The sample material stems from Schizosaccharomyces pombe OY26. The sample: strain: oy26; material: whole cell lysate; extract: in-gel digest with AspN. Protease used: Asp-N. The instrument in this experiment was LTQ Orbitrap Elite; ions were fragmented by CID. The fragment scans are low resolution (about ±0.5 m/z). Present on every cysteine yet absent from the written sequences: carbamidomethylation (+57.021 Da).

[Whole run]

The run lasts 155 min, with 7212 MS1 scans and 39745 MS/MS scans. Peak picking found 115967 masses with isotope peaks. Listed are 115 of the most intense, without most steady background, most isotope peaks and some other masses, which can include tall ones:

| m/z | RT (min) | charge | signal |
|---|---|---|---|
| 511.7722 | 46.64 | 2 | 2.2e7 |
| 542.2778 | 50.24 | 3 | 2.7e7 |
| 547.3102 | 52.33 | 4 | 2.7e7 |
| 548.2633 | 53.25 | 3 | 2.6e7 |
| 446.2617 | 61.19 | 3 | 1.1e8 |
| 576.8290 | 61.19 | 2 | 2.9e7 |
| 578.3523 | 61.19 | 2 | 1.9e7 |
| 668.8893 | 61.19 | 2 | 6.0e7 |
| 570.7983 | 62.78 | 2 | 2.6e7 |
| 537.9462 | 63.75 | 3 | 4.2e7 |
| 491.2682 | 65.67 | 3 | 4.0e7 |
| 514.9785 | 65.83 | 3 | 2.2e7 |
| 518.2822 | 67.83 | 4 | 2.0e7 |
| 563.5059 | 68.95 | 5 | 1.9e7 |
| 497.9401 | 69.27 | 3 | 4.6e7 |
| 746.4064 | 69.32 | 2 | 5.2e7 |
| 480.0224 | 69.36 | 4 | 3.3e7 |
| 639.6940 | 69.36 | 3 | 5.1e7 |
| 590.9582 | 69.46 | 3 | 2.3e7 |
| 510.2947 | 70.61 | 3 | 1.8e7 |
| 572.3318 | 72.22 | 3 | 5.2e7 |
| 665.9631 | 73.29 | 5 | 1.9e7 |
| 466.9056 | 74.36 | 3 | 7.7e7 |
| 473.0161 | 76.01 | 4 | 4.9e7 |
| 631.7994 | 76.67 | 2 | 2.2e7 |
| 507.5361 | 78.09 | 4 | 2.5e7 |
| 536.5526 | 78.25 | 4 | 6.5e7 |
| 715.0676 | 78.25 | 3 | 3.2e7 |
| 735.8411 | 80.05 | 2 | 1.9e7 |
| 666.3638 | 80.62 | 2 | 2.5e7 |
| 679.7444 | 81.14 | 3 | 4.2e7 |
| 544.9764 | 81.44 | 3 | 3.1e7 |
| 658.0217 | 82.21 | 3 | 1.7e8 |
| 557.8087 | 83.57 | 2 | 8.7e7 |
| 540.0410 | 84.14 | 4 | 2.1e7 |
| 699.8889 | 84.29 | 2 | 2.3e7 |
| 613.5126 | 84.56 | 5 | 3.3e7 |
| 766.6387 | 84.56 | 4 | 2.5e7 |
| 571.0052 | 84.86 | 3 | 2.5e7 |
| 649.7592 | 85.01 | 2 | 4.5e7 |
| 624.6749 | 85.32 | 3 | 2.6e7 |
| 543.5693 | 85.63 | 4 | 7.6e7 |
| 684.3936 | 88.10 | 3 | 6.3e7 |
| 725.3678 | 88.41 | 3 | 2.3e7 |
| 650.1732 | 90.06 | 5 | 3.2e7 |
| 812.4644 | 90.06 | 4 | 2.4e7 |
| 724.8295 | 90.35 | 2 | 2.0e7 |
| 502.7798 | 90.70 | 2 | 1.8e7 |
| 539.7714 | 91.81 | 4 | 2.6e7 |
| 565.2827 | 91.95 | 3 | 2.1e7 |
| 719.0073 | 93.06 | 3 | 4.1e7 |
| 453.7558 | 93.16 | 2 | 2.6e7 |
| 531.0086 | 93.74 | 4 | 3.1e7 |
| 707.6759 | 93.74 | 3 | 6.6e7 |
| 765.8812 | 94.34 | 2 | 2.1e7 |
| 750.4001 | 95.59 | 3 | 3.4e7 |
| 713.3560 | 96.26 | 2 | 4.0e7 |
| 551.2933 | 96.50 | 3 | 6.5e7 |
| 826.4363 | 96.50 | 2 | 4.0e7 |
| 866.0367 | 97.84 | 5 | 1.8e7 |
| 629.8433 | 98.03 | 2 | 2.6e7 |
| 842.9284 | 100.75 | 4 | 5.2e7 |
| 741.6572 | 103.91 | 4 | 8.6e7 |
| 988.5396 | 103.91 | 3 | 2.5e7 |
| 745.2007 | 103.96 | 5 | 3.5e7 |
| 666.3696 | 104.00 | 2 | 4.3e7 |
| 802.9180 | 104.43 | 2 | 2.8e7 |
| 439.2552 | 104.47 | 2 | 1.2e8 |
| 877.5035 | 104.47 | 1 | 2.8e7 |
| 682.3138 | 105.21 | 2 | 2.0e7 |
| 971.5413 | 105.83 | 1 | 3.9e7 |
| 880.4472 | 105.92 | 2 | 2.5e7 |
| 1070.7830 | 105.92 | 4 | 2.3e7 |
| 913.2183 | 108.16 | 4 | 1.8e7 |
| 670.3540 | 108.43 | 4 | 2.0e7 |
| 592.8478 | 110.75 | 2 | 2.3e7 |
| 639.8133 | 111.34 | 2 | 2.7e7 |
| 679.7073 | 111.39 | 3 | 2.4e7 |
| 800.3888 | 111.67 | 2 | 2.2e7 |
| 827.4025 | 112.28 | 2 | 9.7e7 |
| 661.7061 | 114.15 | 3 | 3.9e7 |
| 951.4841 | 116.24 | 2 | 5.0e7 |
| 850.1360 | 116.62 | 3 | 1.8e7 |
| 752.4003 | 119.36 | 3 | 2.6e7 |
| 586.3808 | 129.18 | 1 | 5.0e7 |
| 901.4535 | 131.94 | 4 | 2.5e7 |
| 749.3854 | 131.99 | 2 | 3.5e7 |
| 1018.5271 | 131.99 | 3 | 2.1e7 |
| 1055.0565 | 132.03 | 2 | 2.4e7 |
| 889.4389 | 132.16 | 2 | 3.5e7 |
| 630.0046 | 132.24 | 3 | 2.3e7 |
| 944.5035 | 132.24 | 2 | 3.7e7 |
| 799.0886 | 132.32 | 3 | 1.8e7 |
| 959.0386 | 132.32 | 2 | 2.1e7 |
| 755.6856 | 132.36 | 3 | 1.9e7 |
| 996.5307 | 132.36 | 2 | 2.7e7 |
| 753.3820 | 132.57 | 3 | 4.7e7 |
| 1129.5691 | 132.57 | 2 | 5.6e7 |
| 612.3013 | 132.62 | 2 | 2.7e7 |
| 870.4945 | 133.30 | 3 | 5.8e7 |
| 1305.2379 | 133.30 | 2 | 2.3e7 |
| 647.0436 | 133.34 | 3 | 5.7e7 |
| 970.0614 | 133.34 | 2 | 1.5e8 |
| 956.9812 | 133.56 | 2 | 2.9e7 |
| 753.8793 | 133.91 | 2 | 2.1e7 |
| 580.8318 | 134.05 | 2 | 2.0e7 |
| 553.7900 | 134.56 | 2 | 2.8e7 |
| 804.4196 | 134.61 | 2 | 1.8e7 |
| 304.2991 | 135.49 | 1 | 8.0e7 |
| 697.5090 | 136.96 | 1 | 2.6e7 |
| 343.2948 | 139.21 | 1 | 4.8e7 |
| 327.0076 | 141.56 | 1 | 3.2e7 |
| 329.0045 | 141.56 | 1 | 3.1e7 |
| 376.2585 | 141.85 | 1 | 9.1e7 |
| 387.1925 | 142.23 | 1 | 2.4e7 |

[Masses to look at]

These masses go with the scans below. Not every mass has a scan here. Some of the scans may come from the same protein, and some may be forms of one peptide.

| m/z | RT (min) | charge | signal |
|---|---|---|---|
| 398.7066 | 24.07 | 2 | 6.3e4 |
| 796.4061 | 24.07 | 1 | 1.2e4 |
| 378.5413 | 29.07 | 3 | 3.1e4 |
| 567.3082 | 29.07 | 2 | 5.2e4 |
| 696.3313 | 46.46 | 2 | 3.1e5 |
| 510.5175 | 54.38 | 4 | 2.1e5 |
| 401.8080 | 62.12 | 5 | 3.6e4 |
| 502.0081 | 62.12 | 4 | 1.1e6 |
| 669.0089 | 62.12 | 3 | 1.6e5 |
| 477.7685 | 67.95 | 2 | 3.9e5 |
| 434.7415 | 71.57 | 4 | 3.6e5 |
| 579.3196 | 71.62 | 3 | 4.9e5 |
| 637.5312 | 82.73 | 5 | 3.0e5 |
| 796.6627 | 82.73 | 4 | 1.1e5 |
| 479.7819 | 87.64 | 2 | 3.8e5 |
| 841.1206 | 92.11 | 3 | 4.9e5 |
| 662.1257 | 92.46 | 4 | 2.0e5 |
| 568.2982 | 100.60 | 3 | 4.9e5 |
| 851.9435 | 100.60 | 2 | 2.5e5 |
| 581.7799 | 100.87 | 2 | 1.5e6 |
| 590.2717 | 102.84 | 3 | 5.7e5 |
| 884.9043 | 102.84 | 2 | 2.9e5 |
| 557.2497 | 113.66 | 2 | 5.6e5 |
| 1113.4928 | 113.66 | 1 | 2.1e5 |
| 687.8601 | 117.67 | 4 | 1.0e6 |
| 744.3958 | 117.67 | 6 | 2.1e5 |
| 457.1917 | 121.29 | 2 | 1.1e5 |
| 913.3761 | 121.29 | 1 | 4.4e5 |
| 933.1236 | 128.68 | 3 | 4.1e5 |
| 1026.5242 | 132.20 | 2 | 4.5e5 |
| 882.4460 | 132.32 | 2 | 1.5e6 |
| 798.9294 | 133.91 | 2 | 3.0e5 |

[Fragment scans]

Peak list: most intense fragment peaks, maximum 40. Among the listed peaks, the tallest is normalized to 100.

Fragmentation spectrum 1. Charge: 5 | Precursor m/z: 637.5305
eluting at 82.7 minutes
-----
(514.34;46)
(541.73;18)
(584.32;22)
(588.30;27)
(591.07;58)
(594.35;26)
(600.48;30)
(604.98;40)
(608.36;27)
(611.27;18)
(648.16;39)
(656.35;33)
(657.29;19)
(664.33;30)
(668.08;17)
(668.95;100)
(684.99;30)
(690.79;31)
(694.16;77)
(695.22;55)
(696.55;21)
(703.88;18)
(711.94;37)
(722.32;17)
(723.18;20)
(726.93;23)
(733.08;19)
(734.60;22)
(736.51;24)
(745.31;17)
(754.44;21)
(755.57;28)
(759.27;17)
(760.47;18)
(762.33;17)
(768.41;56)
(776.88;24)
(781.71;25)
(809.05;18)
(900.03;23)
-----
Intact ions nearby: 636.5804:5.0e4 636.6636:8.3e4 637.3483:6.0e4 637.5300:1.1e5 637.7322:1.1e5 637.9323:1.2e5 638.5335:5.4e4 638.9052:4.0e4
Peptide matches:
1) DRIEPRPTSIEKEVFPAMVNDKQLHSF (90%)
Protein: Mannose-1-phosphate guanyltransferase (mpg1, O74484)
Matched peaks: 759.27 (y6), 514.34 (b4), 611.27 (b5), 648.16 (b11++), 711.94 (b12++), 656.35 (b17+++)

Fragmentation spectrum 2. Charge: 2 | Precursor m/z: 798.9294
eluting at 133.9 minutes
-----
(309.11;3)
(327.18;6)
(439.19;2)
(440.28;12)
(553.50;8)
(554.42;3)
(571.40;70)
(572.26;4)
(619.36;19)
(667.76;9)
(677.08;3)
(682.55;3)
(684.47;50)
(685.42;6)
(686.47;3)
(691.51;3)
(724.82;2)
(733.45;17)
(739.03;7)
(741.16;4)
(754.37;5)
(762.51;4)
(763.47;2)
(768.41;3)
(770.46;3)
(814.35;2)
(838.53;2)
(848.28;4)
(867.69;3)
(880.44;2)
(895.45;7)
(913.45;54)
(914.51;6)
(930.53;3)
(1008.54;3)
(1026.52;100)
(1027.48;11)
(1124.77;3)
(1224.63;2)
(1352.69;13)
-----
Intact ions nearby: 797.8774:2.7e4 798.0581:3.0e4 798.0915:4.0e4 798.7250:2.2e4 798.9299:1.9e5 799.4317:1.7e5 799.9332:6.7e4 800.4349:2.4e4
Peptide matches:
1) DIPPEDFVLPTQII (90%)
Protein: S-methyl-5'-thioadenosine phosphorylase (SPAC16C9.02c, Q09816)
Matched peaks: 571.40 (y5), 684.47 (y6), 930.53 (y8), 814.35 (b7), 913.45 (b8), 1026.52 (b9), 1224.63 (b11), 1352.69 (b12), 895.45 (b8-H2O), 1008.54 (b9-H2O), 572.26 (y5 iso1), 685.42 (y6 iso1), 914.51 (b8 iso1), 1027.48 (b9 iso1)

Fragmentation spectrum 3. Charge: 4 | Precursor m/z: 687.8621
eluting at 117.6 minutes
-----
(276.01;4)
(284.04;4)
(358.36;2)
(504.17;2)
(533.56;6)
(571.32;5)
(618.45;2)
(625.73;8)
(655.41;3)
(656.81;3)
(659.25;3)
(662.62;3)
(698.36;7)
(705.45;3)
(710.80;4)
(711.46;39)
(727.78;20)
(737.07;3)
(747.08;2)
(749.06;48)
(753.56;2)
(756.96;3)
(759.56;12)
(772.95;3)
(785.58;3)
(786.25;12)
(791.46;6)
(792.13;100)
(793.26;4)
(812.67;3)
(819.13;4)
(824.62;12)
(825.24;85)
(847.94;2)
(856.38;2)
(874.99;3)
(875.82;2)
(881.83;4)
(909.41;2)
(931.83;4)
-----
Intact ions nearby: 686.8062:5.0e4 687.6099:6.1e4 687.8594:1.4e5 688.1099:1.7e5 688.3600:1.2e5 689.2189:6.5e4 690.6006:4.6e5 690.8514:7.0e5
Peptide matches:
1) DCVELEQYLNAIRVLSEVSPRTR as its M+1 isotope (85%)
2) none of these (15%)
Protein: Aspartokinase (hom3, O60163)
Matched peaks: 711.46 (y18+++), 749.06 (y19+++), 792.13 (y20+++), 504.17 (b4), 786.25 (y20-NH3+++ or y20-H2O+++), 824.62 (b21+++ or y21+++)

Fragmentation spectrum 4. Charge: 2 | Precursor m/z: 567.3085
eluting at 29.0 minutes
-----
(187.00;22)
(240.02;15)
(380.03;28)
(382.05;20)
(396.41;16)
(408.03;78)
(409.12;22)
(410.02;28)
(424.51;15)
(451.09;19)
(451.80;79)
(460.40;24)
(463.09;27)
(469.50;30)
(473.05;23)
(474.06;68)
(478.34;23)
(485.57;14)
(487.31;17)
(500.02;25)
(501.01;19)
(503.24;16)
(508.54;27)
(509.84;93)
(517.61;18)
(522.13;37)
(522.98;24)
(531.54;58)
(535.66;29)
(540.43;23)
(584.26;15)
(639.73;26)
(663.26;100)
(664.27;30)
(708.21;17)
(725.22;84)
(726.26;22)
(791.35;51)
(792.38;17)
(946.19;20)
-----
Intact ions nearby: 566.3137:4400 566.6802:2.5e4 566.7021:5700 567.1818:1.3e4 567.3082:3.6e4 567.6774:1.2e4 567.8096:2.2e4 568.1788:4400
Peptide matches:
1) DVQKLSKRC (99%)
Protein: CWF19-like protein mug161 (mug161, Q10414)
Matched peaks: 463.09 (y3), 663.26 (y5), 791.35 (y6), 396.41 (y6++), 460.40 (y7++), 509.84 (y8++), 584.26 (b5), 478.34 (b8++), 187.00 (a2), 664.27 (y5 iso1), 792.38 (y6 iso1)

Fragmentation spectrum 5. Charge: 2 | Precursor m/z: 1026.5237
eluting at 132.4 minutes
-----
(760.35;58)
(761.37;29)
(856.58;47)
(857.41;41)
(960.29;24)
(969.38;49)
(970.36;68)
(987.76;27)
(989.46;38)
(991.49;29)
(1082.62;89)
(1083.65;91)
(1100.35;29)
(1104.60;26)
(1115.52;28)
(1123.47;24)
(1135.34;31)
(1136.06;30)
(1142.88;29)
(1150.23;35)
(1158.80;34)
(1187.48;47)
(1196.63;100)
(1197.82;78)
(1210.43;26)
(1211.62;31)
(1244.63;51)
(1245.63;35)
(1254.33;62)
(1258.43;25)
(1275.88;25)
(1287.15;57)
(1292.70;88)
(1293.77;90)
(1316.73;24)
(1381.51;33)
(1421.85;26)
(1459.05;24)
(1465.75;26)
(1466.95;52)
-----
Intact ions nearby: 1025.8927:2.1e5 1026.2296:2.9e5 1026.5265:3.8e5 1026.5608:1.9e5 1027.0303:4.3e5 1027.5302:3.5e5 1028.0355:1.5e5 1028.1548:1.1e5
Peptide matches:
1) [Acetyl]-M[Oxidation]NKQAEPILLGVIGGSGFY (90%)
Protein: S-methyl-5'-thioadenosine phosphorylase (SPAC16C9.02c, Q09816)
Matched peaks: 856.58 (y9), 969.38 (y10), 1082.62 (y11), 1292.70 (y13), 1421.85 (y14), 760.35 (b6), 970.36 (b8), 1083.65 (b9), 1196.63 (b10), 1465.75 (b13), 761.37 (b6 iso1), 1197.82 (b10 iso1), 1293.77 (y13 iso1)

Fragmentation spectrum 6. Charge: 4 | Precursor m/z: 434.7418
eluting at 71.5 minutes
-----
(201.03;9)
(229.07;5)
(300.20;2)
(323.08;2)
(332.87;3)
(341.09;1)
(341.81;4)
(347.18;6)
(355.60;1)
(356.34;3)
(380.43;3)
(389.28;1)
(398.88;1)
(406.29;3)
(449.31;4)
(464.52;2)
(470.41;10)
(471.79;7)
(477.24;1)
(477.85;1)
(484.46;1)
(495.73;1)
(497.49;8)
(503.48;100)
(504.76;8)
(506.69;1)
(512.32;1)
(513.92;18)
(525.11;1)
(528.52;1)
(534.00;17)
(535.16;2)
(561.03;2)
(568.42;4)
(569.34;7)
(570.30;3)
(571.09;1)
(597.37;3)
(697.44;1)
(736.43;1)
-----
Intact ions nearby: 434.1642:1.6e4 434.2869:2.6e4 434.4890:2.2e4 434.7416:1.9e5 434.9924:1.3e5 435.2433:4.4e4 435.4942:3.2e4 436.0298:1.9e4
Peptide matches:
1) DLVRIIETDHVQAAR (99%)
Protein: Aspartokinase (hom3, O60163)
Matched peaks: 449.31 (y8++), 513.92 (y9++), 470.41 (y12+++), 503.48 (y13+++), 229.07 (b2), 597.37 (b5), 504.76 (y9-H2O++), 201.03 (a2), 569.34 (a5)

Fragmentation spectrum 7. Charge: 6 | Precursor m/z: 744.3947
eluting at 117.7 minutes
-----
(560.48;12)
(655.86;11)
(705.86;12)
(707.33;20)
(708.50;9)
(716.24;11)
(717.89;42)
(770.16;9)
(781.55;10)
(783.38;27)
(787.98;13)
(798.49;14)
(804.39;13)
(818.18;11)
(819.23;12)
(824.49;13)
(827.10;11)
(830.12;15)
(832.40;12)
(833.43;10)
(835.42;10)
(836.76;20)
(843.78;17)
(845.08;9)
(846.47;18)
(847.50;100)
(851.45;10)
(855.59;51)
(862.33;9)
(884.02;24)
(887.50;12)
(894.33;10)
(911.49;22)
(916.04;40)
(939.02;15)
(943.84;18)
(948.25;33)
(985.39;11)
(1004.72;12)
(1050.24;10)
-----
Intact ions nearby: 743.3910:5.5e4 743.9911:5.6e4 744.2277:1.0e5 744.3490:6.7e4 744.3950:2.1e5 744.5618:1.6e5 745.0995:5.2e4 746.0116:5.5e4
Peptide matches: unidentified

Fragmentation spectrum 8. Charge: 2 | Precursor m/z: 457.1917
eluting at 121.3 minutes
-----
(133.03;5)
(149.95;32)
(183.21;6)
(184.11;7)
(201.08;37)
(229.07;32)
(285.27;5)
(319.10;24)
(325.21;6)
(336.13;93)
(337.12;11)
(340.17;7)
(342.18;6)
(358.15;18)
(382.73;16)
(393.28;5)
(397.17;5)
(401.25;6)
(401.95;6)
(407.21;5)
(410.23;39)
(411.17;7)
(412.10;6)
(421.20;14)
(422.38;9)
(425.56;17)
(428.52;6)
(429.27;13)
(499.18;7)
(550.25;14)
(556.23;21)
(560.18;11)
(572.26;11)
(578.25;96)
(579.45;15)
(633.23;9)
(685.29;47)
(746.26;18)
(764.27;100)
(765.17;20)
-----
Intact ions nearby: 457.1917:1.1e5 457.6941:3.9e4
Peptide matches:
1) DLEGYWM (99%)
Protein: Mannose-1-phosphate guanyltransferase (mpg1, O74484)
Matched peaks: 149.95 (y1), 336.13 (y2), 499.18 (y3), 556.23 (y4), 685.29 (y5), 229.07 (b2), 358.15 (b3), 578.25 (b5), 764.27 (b6), 133.03 (y1-NH3), 319.10 (y2-NH3), 340.17 (b3-H2O), 397.17 (b4-H2O), 560.18 (b5-H2O), 746.26 (b6-H2O), 201.08 (a2), 550.25 (a5), 579.45 (b5 iso1), 765.17 (b6 iso1)

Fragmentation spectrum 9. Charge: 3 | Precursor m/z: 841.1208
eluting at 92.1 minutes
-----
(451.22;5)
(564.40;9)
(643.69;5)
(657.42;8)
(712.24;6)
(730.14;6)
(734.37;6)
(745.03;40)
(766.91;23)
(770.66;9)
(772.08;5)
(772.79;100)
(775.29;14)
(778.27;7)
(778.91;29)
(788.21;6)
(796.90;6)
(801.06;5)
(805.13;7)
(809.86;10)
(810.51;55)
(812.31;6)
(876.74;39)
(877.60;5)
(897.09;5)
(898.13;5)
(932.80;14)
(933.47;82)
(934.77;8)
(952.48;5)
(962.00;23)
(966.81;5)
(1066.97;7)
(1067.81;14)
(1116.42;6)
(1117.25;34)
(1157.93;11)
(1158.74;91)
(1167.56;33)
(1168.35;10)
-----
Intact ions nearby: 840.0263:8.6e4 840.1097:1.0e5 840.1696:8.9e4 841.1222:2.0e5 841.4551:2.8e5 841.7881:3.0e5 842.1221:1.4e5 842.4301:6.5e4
Peptide matches:
1) DPSATIGKNCKIGPNVVIGPNVTIG (90%)
Protein: Mannose-1-phosphate guanyltransferase (mpg1, O74484)
Matched peaks: 657.42 (y7), 643.69 (b12++), 933.47 (b18++), 962.00 (b19++), 745.03 (b22+++), 1167.56 (b23++), 778.91 (b23+++), 770.66 (y8 or b8), 876.74 (y17++ or b17++)

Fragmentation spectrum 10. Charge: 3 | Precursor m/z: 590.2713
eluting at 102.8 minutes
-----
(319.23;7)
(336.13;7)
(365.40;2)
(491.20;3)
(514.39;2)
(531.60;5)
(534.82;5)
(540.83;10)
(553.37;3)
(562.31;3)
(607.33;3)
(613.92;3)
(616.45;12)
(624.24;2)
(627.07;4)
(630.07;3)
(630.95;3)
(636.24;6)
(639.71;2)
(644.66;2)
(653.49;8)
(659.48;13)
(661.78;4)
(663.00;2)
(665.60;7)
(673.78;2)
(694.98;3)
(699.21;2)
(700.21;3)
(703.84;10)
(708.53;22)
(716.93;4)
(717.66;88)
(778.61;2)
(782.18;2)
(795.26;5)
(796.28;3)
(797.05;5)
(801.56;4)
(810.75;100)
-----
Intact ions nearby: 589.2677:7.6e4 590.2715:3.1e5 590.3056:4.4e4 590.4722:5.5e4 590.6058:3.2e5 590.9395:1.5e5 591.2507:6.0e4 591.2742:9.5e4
Peptide matches:
1) DKQLHSFDLEGYWM (90%)
Protein: Mannose-1-phosphate guanyltransferase (mpg1, O74484)
Matched peaks: 336.13 (y2), 607.33 (b10++), 717.66 (b12++), 810.75 (b13++), 540.83 (b13+++), 708.53 (b12-H2O++)

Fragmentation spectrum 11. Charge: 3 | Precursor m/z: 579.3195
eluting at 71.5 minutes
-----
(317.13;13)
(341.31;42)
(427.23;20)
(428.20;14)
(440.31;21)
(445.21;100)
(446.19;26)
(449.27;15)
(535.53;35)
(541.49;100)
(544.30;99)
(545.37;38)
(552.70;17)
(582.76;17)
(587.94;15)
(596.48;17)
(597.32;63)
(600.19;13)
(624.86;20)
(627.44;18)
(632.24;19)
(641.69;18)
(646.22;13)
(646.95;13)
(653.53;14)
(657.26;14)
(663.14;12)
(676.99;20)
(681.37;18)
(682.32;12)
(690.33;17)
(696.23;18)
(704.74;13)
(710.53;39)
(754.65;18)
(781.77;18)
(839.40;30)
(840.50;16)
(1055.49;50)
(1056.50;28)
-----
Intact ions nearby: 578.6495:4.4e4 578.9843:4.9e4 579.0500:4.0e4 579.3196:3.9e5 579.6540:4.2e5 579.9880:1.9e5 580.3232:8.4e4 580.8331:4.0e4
Peptide matches:
1) DLVRIIETDHVQAAR (99%)
Protein: Aspartokinase (hom3, O60163)
Matched peaks: 317.13 (y3), 445.21 (y4), 544.30 (y5), 681.37 (y6), 341.31 (y6++), 449.27 (y8++), 704.74 (y12++), 754.65 (y13++), 597.32 (b5), 839.40 (b7), 1055.49 (b9), 646.22 (b11++), 710.53 (b12++), 427.23 (y4-H2O), 440.31 (y8-H2O++), 587.94 (b10-H2O++), 446.19 (y4 iso1), 545.37 (y5 iso1), 840.50 (b7 iso1), 1056.50 (b9 iso1)

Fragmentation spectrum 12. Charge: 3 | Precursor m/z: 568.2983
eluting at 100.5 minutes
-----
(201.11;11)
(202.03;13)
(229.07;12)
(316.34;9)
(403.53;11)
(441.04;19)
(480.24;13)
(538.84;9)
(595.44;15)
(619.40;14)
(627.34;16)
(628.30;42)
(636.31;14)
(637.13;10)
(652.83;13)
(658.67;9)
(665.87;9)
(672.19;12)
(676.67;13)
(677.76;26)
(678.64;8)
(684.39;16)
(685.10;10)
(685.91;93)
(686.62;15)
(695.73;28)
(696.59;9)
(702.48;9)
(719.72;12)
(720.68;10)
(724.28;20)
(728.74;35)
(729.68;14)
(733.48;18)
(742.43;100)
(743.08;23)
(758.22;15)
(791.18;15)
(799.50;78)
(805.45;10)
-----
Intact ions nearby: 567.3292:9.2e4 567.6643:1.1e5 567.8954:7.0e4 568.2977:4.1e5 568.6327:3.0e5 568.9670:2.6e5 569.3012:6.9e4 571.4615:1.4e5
Peptide matches:
1) DILAKDHSPFFVLNS (90%)
Protein: Mannose-1-phosphate guanyltransferase (mpg1, O74484)
Matched peaks: 229.07 (b2), 441.04 (b8++), 636.31 (b11++), 685.91 (b12++), 742.43 (b13++), 799.50 (b14++), 202.03 (y2-H2O), 201.11 (a2)

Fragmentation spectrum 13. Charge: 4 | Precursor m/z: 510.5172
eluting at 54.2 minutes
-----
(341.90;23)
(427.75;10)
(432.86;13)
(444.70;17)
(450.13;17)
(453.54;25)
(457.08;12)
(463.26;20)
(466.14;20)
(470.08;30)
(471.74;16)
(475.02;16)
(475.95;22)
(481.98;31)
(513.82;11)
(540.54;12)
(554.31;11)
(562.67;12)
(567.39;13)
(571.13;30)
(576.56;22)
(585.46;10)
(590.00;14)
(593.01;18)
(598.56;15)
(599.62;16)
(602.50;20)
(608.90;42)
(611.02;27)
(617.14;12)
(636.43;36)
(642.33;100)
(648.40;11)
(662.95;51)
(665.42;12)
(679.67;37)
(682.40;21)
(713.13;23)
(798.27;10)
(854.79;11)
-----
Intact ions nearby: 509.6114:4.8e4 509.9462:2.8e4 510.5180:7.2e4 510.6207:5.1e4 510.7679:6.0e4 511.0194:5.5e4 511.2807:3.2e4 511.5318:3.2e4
Peptide matches:
1) DTISRHGSATPPHPPKIMP (99%)
Protein: Aspartokinase (hom3, O60163)
Matched peaks: 585.46 (y5), 682.40 (y6), 341.90 (y6++), 571.13 (y16+++), 427.75 (b8++), 463.26 (b9++), 513.82 (b10++), 562.67 (b11++), 611.02 (b12++), 679.67 (b13++), 567.39 (y5-H2O), 642.33 (y18+++ or b18+++), 665.42 (y13++ or y6-NH3)

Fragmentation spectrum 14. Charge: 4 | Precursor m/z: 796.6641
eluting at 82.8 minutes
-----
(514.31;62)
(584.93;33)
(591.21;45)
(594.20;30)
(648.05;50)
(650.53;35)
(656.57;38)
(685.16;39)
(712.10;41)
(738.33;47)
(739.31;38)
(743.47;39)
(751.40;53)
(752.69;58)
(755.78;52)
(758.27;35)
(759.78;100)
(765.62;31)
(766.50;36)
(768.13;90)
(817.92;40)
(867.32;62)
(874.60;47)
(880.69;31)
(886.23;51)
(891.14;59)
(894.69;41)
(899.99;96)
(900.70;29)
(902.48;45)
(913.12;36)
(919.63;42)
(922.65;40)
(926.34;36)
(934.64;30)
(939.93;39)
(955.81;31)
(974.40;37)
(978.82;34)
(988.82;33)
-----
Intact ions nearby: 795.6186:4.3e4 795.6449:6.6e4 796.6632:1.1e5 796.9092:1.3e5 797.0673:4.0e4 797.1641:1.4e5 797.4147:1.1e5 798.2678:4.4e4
Peptide matches:
1) DRIEPRPTSIEKEVFPAMVNDKQLHSF (90%)
Protein: Mannose-1-phosphate guanyltransferase (mpg1, O74484)
Matched peaks: 874.60 (y7), 514.31 (b4)

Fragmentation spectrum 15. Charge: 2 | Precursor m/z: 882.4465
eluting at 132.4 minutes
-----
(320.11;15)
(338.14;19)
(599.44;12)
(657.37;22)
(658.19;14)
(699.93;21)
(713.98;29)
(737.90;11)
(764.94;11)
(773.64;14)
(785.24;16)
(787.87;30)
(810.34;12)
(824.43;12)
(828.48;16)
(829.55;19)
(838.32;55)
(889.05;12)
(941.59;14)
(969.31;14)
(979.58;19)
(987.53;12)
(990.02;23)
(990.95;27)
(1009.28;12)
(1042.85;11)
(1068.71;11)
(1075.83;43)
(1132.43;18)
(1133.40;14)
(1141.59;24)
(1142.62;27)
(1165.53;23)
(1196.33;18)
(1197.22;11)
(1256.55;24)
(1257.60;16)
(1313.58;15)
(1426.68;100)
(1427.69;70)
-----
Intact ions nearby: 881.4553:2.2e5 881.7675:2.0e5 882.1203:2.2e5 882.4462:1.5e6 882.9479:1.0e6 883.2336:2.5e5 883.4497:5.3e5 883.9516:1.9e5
Peptide matches:
1) DELQIWKEVDGIFTA (99%)
Protein: Aspartokinase (hom3, O60163)
Matched peaks: 338.14 (y3), 979.58 (y9), 1165.53 (y10), 785.24 (b6), 1141.59 (b9), 1256.55 (b10), 1313.58 (b11), 657.37 (b11++), 1426.68 (b12), 713.98 (b12++), 838.32 (b14++), 320.11 (y3-H2O), 1257.60 (b10 iso1), 1427.69 (b12 iso1)

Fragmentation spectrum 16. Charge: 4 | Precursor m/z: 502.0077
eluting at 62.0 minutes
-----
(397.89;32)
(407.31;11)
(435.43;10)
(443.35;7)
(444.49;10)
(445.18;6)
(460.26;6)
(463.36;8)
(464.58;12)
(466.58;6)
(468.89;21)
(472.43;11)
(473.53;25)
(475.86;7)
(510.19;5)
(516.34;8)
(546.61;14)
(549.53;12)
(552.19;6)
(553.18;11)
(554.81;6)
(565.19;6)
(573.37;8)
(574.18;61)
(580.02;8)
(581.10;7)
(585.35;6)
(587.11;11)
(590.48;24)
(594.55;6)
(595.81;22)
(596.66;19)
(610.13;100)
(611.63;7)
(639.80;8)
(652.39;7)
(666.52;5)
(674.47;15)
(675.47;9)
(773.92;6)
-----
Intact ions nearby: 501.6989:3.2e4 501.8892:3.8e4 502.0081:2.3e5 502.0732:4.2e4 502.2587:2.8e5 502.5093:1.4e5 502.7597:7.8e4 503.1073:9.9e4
Peptide matches:
1) DRLYCGRCHLTLKLEA (90%)
Protein: Ubiquitin-ribosomal protein eS31B fusion protein (ubi5, P0C8R3)
Matched peaks: 460.26 (y4), 573.37 (y5), 674.47 (y6), 610.13 (b9++), 666.52 (b10++), 675.47 (y6 iso1)

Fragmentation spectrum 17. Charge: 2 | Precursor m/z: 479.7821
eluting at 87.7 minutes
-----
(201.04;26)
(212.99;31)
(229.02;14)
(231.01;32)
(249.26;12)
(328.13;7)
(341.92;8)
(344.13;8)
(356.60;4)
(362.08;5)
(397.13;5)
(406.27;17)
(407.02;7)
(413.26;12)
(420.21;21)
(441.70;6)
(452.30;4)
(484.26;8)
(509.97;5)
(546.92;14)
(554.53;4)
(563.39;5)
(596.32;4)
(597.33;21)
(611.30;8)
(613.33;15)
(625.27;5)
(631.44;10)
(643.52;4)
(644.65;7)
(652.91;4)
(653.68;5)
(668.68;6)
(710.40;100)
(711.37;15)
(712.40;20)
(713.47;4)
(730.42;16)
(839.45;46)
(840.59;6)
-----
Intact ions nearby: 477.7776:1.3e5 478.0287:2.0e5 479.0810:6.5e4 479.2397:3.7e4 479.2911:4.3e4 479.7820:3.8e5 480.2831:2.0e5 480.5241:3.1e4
Peptide matches:
1) DLVRIIET (99%)
Protein: Aspartokinase (hom3, O60163)
Matched peaks: 249.26 (y2), 362.08 (y3), 631.44 (y5), 730.42 (y6), 229.02 (b2), 328.13 (b3), 484.26 (b4), 597.33 (b5), 710.40 (b6), 839.45 (b7), 420.21 (b7++), 344.13 (y3-H2O), 613.33 (y5-H2O), 712.40 (y6-H2O), 413.26 (y7-H2O++), 201.04 (a2), 711.37 (b6 iso1), 840.59 (b7 iso1)

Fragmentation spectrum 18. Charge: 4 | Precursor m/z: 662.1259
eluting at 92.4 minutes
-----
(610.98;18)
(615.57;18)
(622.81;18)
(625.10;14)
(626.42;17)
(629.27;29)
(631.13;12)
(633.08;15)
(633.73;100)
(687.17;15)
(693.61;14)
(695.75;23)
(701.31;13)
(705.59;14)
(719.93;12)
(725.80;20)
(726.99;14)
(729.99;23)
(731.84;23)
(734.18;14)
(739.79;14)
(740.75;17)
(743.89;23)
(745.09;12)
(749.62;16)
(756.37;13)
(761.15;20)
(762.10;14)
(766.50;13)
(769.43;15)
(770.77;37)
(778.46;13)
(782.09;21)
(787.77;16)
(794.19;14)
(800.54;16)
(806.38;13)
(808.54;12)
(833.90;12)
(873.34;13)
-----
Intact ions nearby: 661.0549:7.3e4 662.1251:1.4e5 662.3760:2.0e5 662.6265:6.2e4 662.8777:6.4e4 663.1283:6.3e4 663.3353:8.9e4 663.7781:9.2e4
Peptide matches:
1) DPSKGWVVQKFGGTSVGKFPIKIAV (90%)
Protein: Aspartokinase (hom3, O60163)
Matched peaks: 761.15 (y15++)

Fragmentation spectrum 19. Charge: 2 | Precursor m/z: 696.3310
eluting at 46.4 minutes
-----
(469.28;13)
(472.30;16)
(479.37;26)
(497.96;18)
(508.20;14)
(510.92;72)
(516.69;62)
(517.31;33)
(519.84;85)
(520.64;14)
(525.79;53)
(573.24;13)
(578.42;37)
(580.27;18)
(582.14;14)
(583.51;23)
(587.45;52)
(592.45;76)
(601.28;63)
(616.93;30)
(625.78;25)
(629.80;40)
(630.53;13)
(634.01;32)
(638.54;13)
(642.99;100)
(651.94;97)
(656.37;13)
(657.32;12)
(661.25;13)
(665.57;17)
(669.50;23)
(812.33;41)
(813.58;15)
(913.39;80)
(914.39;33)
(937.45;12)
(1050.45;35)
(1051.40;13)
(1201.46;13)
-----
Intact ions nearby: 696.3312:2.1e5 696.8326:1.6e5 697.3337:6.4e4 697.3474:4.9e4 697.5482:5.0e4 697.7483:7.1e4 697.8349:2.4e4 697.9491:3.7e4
Peptide matches: not identified

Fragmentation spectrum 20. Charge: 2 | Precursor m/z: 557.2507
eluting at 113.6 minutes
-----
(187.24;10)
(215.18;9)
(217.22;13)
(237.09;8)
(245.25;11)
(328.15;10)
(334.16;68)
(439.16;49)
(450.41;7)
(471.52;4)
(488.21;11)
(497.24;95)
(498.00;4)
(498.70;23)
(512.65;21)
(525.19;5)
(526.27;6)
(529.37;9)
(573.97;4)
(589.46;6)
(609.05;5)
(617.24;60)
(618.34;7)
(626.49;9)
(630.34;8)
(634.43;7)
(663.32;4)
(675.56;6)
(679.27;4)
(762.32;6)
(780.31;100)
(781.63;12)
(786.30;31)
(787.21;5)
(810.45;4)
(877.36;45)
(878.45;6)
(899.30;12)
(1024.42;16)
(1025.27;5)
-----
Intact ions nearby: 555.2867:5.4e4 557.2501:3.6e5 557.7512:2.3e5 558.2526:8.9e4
Peptide matches:
1) DVICEYPFA (99%)
Protein: Mannose-1-phosphate guanyltransferase (mpg1, O74484)
Matched peaks: 237.09 (y2), 334.16 (y3), 497.24 (y4), 786.30 (y6), 899.30 (y7), 215.18 (b2), 328.15 (b3), 488.21 (b4), 617.24 (b5), 780.31 (b6), 877.36 (b7), 1024.42 (b8), 762.32 (b6-H2O), 187.24 (a2), 618.34 (b5 iso1), 787.21 (y6 iso1), 878.45 (b7 iso1), 1025.27 (b8 iso1)

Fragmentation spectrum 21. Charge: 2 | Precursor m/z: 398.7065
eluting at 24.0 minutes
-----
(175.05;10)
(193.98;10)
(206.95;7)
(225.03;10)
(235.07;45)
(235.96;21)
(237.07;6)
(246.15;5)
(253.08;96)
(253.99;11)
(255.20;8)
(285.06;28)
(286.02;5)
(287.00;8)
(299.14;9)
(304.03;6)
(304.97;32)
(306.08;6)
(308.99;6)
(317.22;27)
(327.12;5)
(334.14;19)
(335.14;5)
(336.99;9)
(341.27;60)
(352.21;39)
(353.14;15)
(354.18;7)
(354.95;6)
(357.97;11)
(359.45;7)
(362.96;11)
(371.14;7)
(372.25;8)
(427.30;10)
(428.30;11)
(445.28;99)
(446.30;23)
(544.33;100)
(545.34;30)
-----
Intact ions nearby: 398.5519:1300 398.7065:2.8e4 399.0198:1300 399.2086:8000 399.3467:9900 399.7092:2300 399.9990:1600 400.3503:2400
Against scan 11, the neutral mass is about 939.54 Da lighter. Shared peaks include that scan's y3, y4, y5 and y6++.
Peptide matches:
1) DHVQAAR (99%)
Protein: Aspartokinase (hom3, O60163)
Matched peaks: 175.05 (y1), 246.15 (y2), 317.22 (y3), 445.28 (y4), 544.33 (y5), 341.27 (y6++), 253.08 (b2), 352.21 (b3), 299.14 (y3-H2O), 235.07 (b2-H2O), 334.14 (b3-H2O), 225.03 (a2), 446.30 (y4 iso1), 545.34 (y5 iso1)

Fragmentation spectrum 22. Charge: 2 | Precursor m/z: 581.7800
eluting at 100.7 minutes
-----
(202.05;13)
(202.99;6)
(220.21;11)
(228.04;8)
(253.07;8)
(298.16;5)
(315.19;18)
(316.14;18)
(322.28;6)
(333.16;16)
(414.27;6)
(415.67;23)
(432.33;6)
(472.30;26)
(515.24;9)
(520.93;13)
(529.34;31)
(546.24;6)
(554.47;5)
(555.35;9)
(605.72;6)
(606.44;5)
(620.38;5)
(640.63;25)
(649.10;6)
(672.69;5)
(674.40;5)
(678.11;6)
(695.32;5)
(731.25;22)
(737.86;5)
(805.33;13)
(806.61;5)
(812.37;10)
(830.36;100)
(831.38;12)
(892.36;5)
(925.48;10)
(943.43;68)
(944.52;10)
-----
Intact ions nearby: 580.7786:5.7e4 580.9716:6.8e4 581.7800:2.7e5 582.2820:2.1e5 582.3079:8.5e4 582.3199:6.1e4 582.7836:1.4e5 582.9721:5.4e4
Against scan 12, the neutral mass is about 540.33 Da lighter. Moved by the same mass, divided by the ion's charge: scan 12's b12++ to 415.67 (b7++ here), b13++ to 472.30 (b8++ here), b14++ to 529.34 (b9++ here).
Peptide matches:
1) DHSPFFVLNS (99%)
Protein: Mannose-1-phosphate guanyltransferase (mpg1, O74484)
Matched peaks: 220.21 (y2), 333.16 (y3), 432.33 (y4), 253.07 (b2), 731.25 (b6), 830.36 (b7), 415.67 (b7++), 943.43 (b8), 472.30 (b8++), 529.34 (b9++), 202.05 (y2-H2O), 315.19 (y3-H2O), 316.14 (y3-NH3), 414.27 (y4-H2O), 805.33 (y7-H2O), 892.36 (y8-H2O), 515.24 (y9-H2O++), 812.37 (b7-H2O), 925.48 (b8-H2O), 831.38 (b7 iso1), 944.52 (b8 iso1)

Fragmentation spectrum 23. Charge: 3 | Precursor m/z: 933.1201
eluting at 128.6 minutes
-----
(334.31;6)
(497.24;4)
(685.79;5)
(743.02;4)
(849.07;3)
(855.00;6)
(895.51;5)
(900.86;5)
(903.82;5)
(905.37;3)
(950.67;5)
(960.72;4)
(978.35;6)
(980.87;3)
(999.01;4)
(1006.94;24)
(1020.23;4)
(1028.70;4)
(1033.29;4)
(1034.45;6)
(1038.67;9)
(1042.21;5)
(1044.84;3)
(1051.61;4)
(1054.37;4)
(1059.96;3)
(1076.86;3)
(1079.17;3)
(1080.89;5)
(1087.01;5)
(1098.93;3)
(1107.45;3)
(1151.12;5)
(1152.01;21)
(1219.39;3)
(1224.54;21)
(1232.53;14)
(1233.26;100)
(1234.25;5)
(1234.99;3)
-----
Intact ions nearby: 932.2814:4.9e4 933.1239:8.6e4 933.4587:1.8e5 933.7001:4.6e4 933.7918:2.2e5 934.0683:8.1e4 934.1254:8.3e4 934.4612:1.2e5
Peptide matches:
1) DILAKDHSPFFVLNSDVICEYPFA (90%)
Protein: Mannose-1-phosphate guanyltransferase (mpg1, O74484)
Matched peaks: 334.31 (y3), 497.24 (y4), 685.79 (b12++), 1006.94 (b18++), 1151.12 (b20++), 1232.53 (b21++), 1224.54 (b21-NH3++)

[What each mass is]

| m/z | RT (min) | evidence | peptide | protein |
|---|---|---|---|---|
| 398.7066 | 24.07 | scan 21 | DHVQAAR | hom3 |
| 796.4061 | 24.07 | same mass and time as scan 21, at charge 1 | DHVQAAR | hom3 |
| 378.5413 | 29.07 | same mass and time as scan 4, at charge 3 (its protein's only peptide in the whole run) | DVQKLSKRC | mug161 (rests on one peptide) |
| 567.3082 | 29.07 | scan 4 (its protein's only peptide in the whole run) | DVQKLSKRC | mug161 (rests on one peptide) |
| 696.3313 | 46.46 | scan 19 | no label | - |
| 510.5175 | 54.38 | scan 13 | DTISRHGSATPPHPPKIMP | hom3 |
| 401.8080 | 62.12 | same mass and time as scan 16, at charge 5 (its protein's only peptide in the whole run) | DRLYCGRCHLTLKLEA | ubi5 (rests on one peptide) |
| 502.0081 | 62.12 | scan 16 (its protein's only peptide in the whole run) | DRLYCGRCHLTLKLEA | ubi5 (rests on one peptide) |
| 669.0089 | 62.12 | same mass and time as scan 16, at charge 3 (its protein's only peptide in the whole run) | DRLYCGRCHLTLKLEA | ubi5 (rests on one peptide) |
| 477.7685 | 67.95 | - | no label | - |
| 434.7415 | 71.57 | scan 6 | DLVRIIETDHVQAAR | hom3 |
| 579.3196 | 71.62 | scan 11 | DLVRIIETDHVQAAR | hom3 |
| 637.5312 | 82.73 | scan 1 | DRIEPRPTSIEKEVFPAMVNDKQLHSF | mpg1 |
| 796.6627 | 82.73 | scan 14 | DRIEPRPTSIEKEVFPAMVNDKQLHSF | mpg1 |
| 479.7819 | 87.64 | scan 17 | DLVRIIET | hom3 |
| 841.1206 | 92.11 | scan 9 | DPSATIGKNCKIGPNVVIGPNVTIG | mpg1 |
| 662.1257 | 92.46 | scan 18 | DPSKGWVVQKFGGTSVGKFPIKIAV | hom3 |
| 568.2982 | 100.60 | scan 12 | DILAKDHSPFFVLNS | mpg1 |
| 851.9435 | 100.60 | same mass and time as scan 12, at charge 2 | DILAKDHSPFFVLNS | mpg1 |
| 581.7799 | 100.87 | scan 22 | DHSPFFVLNS | mpg1 |
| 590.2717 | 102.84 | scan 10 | DKQLHSFDLEGYWM | mpg1 |
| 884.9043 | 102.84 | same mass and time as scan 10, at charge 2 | DKQLHSFDLEGYWM | mpg1 |
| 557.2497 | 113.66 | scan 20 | DVICEYPFA | mpg1 |
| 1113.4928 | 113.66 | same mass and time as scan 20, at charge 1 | DVICEYPFA | mpg1 |
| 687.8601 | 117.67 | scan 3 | DCVELEQYLNAIRVLSEVSPRTR as its M+1 isotope | hom3 |
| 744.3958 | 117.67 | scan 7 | no label | - |
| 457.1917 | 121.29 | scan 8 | DLEGYWM | mpg1 |
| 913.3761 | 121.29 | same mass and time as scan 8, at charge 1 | DLEGYWM | mpg1 |
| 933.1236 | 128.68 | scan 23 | DILAKDHSPFFVLNSDVICEYPFA | mpg1 |
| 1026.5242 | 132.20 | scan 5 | [Acetyl]-M[Oxidation]NKQAEPILLGVIGGSGFY | SPAC16C9.02c |
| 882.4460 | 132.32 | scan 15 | DELQIWKEVDGIFTA | hom3 |
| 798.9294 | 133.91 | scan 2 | DIPPEDFVLPTQII | SPAC16C9.02c |

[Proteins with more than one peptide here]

- Scans 1, 8, 9, 10, 12, 14, 20, 22 and 23: 8 peptides of Mannose-1-phosphate guanyltransferase (mpg1, O74484). These scans cover residues 95-118, 185-218 and 259-283 of its 363 residues.
- Scans 2 and 5: 2 peptides of S-methyl-5'-thioadenosine phosphorylase (SPAC16C9.02c, Q09816). These scans cover residues 1-19 and 100-113 of its 307 residues.
- Scans 3, 6, 11, 13, 15, 17, 18 and 21: 7 peptides of Aspartokinase (hom3, O60163). These scans cover residues 10-34, 83-97, 116-138, 242-256 and 319-337 of its 519 residues.